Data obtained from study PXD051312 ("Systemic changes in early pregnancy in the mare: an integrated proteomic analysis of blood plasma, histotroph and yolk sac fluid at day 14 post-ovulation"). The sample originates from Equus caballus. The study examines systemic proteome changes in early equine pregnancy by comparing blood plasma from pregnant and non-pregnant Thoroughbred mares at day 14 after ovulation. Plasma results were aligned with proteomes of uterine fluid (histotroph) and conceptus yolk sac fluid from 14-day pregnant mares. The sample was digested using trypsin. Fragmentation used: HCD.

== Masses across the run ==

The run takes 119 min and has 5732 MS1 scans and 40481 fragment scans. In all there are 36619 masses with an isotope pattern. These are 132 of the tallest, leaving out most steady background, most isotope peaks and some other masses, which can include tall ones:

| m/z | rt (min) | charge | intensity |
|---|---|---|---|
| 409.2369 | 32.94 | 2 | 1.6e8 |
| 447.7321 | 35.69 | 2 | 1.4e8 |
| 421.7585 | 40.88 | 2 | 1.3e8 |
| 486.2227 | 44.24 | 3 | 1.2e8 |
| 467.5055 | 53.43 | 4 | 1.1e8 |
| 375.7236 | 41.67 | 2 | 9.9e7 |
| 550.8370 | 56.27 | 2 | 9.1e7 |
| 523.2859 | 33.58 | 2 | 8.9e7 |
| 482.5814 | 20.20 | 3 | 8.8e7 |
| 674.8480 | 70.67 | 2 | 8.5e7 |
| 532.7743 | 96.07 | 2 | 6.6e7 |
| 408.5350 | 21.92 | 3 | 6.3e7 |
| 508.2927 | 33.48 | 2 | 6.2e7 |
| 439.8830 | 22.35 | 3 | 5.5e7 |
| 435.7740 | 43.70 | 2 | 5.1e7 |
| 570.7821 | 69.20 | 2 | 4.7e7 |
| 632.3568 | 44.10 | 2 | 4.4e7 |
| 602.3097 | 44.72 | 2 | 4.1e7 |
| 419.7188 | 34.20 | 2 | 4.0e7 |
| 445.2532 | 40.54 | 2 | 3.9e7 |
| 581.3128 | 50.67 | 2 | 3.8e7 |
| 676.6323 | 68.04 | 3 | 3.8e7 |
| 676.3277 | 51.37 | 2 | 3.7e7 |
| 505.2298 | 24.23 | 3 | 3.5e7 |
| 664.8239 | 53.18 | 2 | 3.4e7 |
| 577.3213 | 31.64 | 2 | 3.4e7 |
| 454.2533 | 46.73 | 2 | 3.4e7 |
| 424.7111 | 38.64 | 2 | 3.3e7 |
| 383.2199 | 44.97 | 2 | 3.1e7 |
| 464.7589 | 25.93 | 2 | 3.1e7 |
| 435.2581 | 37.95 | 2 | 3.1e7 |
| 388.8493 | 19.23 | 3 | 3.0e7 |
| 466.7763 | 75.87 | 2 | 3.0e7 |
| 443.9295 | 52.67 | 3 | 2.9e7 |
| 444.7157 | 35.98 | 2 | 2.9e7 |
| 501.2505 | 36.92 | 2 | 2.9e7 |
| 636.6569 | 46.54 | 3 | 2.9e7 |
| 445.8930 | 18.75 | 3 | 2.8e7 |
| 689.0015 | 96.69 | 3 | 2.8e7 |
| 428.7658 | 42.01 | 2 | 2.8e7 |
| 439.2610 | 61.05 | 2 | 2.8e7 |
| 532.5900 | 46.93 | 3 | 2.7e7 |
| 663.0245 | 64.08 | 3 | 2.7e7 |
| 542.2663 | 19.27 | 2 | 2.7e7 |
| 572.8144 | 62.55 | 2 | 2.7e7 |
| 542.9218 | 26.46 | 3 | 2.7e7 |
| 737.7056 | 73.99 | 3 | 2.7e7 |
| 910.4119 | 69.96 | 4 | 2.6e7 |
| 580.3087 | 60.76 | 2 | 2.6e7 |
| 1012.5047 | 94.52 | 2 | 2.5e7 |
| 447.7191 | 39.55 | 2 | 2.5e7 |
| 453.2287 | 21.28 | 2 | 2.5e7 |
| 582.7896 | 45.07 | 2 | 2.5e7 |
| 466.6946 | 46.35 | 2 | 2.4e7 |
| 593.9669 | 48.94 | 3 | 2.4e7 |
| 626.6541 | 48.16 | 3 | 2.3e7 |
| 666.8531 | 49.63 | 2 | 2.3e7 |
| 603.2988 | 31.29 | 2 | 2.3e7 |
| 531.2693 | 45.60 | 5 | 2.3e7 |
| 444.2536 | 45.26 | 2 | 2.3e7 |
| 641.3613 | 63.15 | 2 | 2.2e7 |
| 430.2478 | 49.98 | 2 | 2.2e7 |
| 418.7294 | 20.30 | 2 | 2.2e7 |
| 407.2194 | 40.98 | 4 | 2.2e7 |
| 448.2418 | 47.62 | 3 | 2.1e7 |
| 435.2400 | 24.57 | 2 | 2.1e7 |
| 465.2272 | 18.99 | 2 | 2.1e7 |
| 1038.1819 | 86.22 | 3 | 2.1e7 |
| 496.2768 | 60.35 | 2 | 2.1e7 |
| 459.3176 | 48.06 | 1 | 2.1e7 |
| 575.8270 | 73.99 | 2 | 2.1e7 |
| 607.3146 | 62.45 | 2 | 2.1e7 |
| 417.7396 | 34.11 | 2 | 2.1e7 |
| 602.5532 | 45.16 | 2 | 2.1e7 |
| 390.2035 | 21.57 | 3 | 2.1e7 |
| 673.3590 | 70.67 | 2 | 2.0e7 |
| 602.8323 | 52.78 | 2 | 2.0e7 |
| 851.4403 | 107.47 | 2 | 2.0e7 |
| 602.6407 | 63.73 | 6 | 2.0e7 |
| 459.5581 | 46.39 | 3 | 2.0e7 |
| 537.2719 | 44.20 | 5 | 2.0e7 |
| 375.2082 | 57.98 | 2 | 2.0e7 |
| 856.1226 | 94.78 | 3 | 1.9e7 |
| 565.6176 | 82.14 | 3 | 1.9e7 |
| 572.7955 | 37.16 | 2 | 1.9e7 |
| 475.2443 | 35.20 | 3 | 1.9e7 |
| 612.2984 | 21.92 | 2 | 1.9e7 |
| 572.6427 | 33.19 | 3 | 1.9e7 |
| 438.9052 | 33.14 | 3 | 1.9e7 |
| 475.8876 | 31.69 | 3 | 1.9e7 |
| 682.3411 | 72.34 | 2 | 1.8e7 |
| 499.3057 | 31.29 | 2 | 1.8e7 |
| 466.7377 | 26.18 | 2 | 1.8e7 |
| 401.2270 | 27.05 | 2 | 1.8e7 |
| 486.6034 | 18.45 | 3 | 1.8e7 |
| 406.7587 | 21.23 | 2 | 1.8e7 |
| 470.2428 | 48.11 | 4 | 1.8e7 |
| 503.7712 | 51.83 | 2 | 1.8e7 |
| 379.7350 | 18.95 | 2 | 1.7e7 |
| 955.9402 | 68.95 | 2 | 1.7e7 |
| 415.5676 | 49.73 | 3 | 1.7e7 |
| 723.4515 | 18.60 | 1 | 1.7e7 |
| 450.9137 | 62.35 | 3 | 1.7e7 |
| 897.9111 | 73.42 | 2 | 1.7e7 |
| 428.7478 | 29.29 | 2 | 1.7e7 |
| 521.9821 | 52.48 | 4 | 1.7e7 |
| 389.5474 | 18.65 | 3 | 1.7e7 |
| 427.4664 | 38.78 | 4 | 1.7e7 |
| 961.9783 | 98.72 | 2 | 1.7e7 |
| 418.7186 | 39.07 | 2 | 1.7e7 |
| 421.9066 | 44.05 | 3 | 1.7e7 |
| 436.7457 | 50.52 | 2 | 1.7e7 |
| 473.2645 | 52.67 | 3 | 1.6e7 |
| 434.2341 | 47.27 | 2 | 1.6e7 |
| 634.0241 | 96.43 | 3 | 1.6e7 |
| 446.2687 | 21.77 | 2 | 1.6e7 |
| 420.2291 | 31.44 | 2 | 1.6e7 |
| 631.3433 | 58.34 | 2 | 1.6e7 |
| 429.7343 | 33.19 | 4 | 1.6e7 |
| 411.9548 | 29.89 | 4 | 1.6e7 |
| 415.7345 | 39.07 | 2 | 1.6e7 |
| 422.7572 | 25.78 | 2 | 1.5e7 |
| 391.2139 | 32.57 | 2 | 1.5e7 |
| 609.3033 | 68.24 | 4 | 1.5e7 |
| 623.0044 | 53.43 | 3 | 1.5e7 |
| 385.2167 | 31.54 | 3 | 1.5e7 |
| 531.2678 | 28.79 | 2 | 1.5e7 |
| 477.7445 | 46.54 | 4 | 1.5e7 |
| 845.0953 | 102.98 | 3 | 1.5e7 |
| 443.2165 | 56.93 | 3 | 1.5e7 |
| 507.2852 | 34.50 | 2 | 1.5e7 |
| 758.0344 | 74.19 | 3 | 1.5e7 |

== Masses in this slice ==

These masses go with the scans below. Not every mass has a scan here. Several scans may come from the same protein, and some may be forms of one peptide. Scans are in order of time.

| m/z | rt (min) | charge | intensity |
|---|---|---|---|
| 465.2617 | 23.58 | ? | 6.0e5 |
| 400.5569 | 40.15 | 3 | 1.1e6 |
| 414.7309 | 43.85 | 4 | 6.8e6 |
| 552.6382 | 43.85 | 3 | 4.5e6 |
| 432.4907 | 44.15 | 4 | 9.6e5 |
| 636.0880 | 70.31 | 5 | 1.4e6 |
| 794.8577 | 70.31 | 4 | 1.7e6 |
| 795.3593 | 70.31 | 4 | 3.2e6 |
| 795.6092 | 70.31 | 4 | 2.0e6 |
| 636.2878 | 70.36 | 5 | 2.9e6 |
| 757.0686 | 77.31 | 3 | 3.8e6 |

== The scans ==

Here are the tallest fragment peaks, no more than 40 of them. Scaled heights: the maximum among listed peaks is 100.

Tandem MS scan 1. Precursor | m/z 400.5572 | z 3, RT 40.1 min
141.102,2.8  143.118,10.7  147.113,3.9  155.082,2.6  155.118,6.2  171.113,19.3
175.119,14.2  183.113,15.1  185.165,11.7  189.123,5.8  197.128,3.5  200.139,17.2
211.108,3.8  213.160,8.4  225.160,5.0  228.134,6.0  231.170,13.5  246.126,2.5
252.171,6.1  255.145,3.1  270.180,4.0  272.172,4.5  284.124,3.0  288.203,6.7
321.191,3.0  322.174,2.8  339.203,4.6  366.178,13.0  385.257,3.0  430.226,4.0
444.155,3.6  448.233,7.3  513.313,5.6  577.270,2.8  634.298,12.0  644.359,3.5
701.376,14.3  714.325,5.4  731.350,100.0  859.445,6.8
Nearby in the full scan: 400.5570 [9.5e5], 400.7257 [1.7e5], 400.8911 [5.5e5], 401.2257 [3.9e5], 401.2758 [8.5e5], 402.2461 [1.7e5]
Annotated peaks:
175.119,y1+
288.203,y2+
448.233,y3+
634.298,y5+
731.350,y6+
366.178,y6++
859.445,y7+
430.226,y7++
228.134,b2+
714.325,y6-NH3+
211.108,b2-NH3+
200.139,a2+
155.082,int(PG)
284.124,int(PGE)
444.155,int(PGEC[+57.0215])
Best match: LNLKPGEC[+57.0215]LR
Reliability: 99%

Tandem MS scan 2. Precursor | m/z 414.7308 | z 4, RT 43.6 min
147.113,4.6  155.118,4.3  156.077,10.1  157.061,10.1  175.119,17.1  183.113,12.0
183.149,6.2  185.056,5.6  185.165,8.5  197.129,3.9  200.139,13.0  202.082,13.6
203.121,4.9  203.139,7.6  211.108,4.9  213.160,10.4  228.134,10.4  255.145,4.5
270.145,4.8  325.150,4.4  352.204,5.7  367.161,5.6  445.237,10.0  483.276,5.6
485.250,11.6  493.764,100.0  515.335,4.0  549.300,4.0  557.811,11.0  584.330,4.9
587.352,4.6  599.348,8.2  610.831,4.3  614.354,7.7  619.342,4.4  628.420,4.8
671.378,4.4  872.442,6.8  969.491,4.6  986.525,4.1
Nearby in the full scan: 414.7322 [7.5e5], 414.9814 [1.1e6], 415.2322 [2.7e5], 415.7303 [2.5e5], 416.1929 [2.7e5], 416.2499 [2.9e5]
Annotated peaks:
175.119,y1+
352.204,y5++
445.237,y7++
986.525,y8+
493.764,y8++
557.811,y9++
614.354,y10++
671.378,y11++
202.082,b2+
872.442,y7-NH3+
969.491,y8-NH3+
485.250,y8-NH3++
549.300,y9-NH3++
185.056,b2-NH3+
200.139,int(NL-CO)
228.134,int(NL)
Best match: SNLNLKPGEC[+57.0215]LRVR
Reliability: 99%

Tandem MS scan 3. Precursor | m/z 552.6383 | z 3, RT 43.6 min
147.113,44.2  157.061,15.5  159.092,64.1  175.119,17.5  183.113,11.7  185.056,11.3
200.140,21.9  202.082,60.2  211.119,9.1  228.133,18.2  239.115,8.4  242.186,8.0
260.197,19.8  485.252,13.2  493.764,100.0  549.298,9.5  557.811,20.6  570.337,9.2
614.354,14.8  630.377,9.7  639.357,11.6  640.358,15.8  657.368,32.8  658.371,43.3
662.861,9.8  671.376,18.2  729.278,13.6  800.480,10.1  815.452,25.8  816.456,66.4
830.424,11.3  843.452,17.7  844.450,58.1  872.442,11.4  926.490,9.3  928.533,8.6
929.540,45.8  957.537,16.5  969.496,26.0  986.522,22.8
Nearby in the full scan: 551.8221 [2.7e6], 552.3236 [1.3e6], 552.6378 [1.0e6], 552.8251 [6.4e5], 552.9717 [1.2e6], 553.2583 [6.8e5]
Same neutral mass as scan 2, at another charge and at about the same time. The peaks in common include that scan's b2+, y1+, y8+, y8++, y9++, y10++ and y11++.
Annotated peaks:
175.119,y1+
986.522,y8+
493.764,y8++
557.811,y9++
614.354,y10++
671.376,y11++
202.082,b2+
872.442,y7-NH3+
969.496,y8-NH3+
485.252,y8-NH3++
549.298,y9-NH3++
662.861,y11-NH3++
185.056,b2-NH3+
Best match: SNLNLKPGEC[+57.0215]LRVR
Reliability: 90%

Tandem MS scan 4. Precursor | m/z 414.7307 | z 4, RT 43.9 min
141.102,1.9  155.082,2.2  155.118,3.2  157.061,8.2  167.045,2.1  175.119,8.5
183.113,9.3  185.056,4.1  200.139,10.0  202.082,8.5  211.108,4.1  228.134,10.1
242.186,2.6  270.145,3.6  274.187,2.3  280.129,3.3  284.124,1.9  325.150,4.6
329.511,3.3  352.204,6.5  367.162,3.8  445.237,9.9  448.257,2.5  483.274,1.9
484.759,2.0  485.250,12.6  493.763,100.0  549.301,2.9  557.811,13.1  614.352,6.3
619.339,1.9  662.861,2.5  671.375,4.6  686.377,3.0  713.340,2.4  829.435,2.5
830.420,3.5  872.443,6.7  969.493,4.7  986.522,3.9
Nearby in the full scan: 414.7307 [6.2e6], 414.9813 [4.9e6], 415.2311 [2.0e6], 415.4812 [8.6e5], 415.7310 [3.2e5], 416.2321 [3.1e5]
The same precursor as scan 2 and at about the same time. The peaks in common include scan 2's y1+, y5++, y7++, y8+, y8++, y9++, y10++ and y11++.
Annotated peaks:
175.119,y1+
274.187,y2+
352.204,y5++
445.237,y7++
986.522,y8+
493.763,y8++
329.511,y8+++
557.811,y9++
614.352,y10++
671.375,y11++
202.082,b2+
686.377,y5-NH3+
872.443,y7-NH3+
969.493,y8-NH3+
484.759,y8-H2O++
485.250,y8-NH3++
549.301,y9-NH3++
662.861,y11-NH3++
185.056,b2-NH3+
155.082,int(PG)
200.139,int(NL-CO)
228.134,int(NL)
242.186,int(LK)
284.124,int(PGE)
713.340,int(PGEC[+57.0215]LR)
Best match: SNLNLKPGEC[+57.0215]LRVR
Reliability: 99%

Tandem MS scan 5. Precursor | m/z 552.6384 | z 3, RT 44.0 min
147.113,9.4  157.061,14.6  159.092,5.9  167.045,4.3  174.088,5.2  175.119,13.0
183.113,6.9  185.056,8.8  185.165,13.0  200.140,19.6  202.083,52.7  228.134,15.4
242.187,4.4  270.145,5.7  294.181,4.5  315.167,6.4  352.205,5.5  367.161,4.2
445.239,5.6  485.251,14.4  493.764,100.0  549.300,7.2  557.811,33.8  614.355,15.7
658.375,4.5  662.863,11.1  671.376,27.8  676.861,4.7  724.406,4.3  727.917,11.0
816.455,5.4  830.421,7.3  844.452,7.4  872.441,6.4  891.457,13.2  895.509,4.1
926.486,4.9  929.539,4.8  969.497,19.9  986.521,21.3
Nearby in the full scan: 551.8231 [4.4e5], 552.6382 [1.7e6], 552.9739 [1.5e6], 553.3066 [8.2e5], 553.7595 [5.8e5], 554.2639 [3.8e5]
The same precursor as scan 3 and at about the same time. Recurring here: scan 3's b2+, y1+, y8+, y8++, y9++, y10++ and y11++.
Annotated peaks:
175.119,y1+
352.205,y5++
445.239,y7++
986.521,y8+
493.764,y8++
557.811,y9++
614.355,y10++
671.376,y11++
727.917,y12++
202.083,b2+
315.167,b3+
872.441,y7-NH3+
969.497,y8-NH3+
485.251,y8-NH3++
549.300,y9-NH3++
662.863,y11-NH3++
185.056,b2-NH3+
174.088,a2+
200.140,int(NL-CO)
228.134,int(NL)
242.187,int(LK)
Best match: SNLNLKPGEC[+57.0215]LRVR
Reliability: 99%

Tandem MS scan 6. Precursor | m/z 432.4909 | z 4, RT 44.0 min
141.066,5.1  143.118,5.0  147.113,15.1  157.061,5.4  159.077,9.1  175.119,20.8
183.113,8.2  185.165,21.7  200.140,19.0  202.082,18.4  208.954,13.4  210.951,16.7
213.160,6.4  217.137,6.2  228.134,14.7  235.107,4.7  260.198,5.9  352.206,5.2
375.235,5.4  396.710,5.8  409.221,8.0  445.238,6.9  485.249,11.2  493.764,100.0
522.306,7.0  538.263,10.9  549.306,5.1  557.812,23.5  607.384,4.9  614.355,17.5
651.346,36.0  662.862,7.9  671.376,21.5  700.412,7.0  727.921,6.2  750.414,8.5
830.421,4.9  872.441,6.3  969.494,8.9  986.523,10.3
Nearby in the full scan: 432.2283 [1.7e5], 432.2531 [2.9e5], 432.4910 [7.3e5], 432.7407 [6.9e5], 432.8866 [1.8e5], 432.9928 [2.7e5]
Against scan 2, the neutral mass is about 71.04 Da heavier. Recurring here: scan 2's y1+, y5++, y7++, y8+, y8++, y9++, y10++ and y11++.
Annotated peaks:
175.119,y1+
352.206,y5++
445.238,y7++
986.523,y8+
493.764,y8++
557.812,y9++
614.355,y10++
671.376,y11++
727.921,y12++
159.077,b2+
872.441,y7-NH3+
969.494,y8-NH3+
662.862,y11-NH3++
141.066,b2-H2O+
200.140,int(NL-CO)
202.082,int(SN)
228.134,int(NL)
Best match: ASNLNLKPGEC[+57.0215]LRVR
Reliability: 99%

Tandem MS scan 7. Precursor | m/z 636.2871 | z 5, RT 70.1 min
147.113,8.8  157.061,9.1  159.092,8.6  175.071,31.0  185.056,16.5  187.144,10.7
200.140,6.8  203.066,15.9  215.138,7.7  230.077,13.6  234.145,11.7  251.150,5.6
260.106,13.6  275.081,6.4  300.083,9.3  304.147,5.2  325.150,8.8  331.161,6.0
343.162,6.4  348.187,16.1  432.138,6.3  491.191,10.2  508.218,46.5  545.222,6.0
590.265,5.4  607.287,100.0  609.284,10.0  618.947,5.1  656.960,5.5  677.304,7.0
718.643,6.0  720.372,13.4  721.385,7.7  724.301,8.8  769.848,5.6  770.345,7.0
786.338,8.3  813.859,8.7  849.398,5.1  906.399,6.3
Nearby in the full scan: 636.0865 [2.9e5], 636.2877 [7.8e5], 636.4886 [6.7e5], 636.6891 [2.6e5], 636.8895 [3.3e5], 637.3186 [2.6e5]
Annotated peaks:
147.113,y1+
234.145,y2+
348.187,y3+
508.218,y4+
607.287,y5+
304.147,y5++
720.372,y6+
203.066,b2+
432.138,b4+
545.222,b5+
331.161,y3-NH3+
491.191,y4-NH3+
590.265,y5-NH3+
185.056,b2-H2O+
300.083,b3-H2O+
175.071,a2+
187.144,int(TI-CO)
215.138,int(TI)
230.077,int(DN)
251.150,int(LH)
260.106,int(VC[+57.0215])
275.081,int(C[+57.0215]N)
343.162,int(DNL)
Best match: DSDNLC[+57.0215]LHFNPRFNMHGDANTIVC[+57.0215]NSK via the M+1 peak
Reliability: 75%
Could also be: DSDNLC[+57.0215]LHFNPRFN[+0.9840]MHGDANTIVC[+57.0215]NSK (prob. 5%); something else (prob. 20%)
Either deamidation, or the instrument picked a heavier isotope.

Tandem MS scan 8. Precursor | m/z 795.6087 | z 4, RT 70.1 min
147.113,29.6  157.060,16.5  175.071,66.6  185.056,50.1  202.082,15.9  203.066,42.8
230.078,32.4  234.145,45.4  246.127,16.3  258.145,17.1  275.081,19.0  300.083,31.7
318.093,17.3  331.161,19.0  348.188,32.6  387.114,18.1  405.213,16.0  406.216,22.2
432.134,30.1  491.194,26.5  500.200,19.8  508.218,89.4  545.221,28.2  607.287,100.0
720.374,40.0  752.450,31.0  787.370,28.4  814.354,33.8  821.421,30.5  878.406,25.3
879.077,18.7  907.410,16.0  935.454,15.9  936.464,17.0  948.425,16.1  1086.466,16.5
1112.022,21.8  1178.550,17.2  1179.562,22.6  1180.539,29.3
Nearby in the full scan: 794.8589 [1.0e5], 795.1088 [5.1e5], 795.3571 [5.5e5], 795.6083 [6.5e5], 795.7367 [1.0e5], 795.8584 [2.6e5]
Annotated peaks:
147.113,y1+
234.145,y2+
348.188,y3+
508.218,y4+
607.287,y5+
720.374,y6+
821.421,y7+
935.454,y8+
1178.550,y11+
1112.022,y19++
1180.539,y20++
787.370,y20+++
878.406,y22+++
203.066,b2+
318.093,b3+
432.134,b4+
545.221,b5+
1086.466,b18++
331.161,y3-NH3+
491.194,y4-NH3+
185.056,b2-H2O+
300.083,b3-H2O+
175.071,a2+
202.082,int(NS)
230.078,int(DN)
275.081,int(C[+57.0215]N)
936.464,y8+ isotope
1179.562,y11+ isotope
Best match: DSDNLC[+57.0215]LHFNPRFN[+0.9840]MHGDANTIVC[+57.0215]NSK via the M+2 peak
Reliability: 40%
Could also be: DSDNLC[+57.0215]LHFN[+0.9840]PRFNMHGDANTIVC[+57.0215]NSK via the M+2 peak (prob. 25%); DSDNLC[+57.0215]LHFNPRFNMHGDANTIVC[+57.0215]NSK via the M+3 peak (prob. 20%)
Either deamidation, or the instrument picked a heavier isotope.

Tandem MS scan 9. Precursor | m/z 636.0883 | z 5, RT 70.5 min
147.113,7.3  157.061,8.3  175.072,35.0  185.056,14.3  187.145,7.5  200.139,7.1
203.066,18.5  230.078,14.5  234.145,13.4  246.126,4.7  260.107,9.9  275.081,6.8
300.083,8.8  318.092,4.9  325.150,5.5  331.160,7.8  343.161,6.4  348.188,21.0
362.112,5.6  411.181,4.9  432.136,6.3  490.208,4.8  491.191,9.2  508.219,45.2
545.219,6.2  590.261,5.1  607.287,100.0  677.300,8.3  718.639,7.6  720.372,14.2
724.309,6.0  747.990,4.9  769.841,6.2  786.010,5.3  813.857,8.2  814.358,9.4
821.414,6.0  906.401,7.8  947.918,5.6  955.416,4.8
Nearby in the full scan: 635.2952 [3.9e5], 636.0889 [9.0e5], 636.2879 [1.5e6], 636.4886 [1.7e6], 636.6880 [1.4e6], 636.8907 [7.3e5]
Annotated peaks:
147.113,y1+
234.145,y2+
348.188,y3+
508.219,y4+
607.287,y5+
720.372,y6+
821.414,y7+
203.066,b2+
318.092,b3+
432.136,b4+
545.219,b5+
724.309,b18+++
747.990,b19+++
786.010,b20+++
331.160,y3-NH3+
490.208,y4-H2O+
491.191,y4-NH3+
590.261,y5-NH3+
185.056,b2-H2O+
300.083,b3-H2O+
175.072,a2+
230.078,int(DN)
260.107,int(VC[+57.0215])
275.081,int(C[+57.0215]N)
343.161,int(DNL)
362.112,int(C[+57.0215]NS)
411.181,int(C[+57.0215]LH)
Best match: DSDNLC[+57.0215]LHFNPRFNMHGDANTIVC[+57.0215]NSK
Reliability: 99%

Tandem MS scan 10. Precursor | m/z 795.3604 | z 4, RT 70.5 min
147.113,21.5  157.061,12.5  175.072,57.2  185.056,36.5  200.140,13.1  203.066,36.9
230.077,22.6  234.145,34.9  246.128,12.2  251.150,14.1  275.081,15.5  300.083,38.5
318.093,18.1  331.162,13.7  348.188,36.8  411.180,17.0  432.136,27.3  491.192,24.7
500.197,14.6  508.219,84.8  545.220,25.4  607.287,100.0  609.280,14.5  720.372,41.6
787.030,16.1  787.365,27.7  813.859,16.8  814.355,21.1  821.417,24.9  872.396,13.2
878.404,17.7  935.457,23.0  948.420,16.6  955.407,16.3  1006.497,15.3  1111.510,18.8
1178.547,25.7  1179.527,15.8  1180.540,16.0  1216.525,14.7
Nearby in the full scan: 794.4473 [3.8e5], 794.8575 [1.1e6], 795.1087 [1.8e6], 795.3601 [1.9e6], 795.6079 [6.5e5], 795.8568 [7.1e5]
Annotated peaks:
147.113,y1+
234.145,y2+
348.188,y3+
508.219,y4+
607.287,y5+
720.372,y6+
821.417,y7+
935.457,y8+
1006.497,y9+
1178.547,y11+
1111.510,y19++
787.030,y20+++
203.066,b2+
318.093,b3+
432.136,b4+
545.220,b5+
331.162,y3-NH3+
491.192,y4-NH3+
185.056,b2-H2O+
300.083,b3-H2O+
175.072,a2+
230.077,int(DN)
251.150,int(LH)
275.081,int(C[+57.0215]N)
411.180,int(C[+57.0215]LH)
787.365,y20+++ isotope
Best match: DSDNLC[+57.0215]LHFNPRFNMHGDANTIVC[+57.0215]NSK via the M+2 peak
Reliability: 98%

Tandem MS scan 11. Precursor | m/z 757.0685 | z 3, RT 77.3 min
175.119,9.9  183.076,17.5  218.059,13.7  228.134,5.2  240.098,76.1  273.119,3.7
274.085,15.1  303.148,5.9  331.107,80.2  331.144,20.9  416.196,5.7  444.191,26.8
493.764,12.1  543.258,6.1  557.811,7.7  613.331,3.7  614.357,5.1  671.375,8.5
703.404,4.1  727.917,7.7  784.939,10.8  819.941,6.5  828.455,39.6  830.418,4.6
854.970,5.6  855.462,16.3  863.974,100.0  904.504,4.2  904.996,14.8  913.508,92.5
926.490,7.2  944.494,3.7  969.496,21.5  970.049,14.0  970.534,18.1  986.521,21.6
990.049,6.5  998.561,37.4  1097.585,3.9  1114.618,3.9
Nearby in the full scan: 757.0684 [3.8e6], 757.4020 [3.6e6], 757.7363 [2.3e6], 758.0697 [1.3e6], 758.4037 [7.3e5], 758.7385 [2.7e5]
Against scan 6, this peptide measures about 542.25 Da heavier. Shared peaks include that scan's y1+, y8+, y8++, y9++, y10++, y11++ and y12++.
Annotated peaks:
175.119,y1+
703.404,y5+
986.521,y8+
493.764,y8++
1114.618,y9+
557.811,y9++
614.357,y10++
671.375,y11++
727.917,y12++
784.939,y13++
828.455,y14++
863.974,y15++
913.508,y16++
970.049,y17++
998.561,y18++
274.085,b2+
331.107,b3+
444.191,b4+
543.258,b5+
969.496,y8-NH3+
1097.585,y9-NH3+
819.941,y14-NH3++
854.970,y15-H2O++
855.462,y15-NH3++
904.504,y16-H2O++
904.996,y16-NH3++
990.049,y18-NH3++
416.196,a4+
218.059,int(C[+57.0215]G)
228.134,int(NL)
273.119,int(ASN)
331.144,int(C[+57.0215]GL)
Best match: [+42.0106]-AC[+57.0215]GLVASNLNLKPGEC[+57.0215]LRVR
Reliability: 99%

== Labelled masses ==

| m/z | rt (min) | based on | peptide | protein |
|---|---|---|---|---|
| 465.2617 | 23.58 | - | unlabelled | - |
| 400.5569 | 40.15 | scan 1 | LNLKPGEC[+57.0215]LR | Galectin (A0A9L0RP68) |
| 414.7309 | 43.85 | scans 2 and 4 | SNLNLKPGEC[+57.0215]LRVR | Galectin (A0A9L0RP68) |
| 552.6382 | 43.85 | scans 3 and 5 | SNLNLKPGEC[+57.0215]LRVR | Galectin (A0A9L0RP68) |
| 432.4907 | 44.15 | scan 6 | ASNLNLKPGEC[+57.0215]LRVR | Galectin (A0A9L0RP68) |
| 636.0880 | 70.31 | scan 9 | DSDNLC[+57.0215]LHFNPRFNMHGDANTIVC[+57.0215]NSK | Galectin (A0A9L0RP68) |
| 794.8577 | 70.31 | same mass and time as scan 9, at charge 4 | DSDNLC[+57.0215]LHFNPRFNMHGDANTIVC[+57.0215]NSK | Galectin (A0A9L0RP68) |
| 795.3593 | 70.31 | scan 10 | DSDNLC[+57.0215]LHFNPRFNMHGDANTIVC[+57.0215]NSK via the M+2 peak | Galectin (A0A9L0RP68) |
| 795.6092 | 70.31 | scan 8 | DSDNLC[+57.0215]LHFNPRFN[+0.9840]MHGDANTIVC[+57.0215]NSK via the M+2 peak (uncertain) | Galectin (A0A9L0RP68) |
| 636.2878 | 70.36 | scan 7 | DSDNLC[+57.0215]LHFNPRFNMHGDANTIVC[+57.0215]NSK via the M+1 peak (uncertain) | Galectin (A0A9L0RP68), if the peptide is right |
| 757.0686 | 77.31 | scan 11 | [+42.0106]-AC[+57.0215]GLVASNLNLKPGEC[+57.0215]LRVR | Galectin (A0A9L0RP68) |

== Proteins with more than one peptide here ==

- Scans 1, 2, 3, 4, 5, 6, 8, 9, 10 and 11: 5 peptides of Galectin (A0A9L0RP68). These scans cover residues 2-21 and 38-64 of its 149 residues. Scan 7 may belong here too.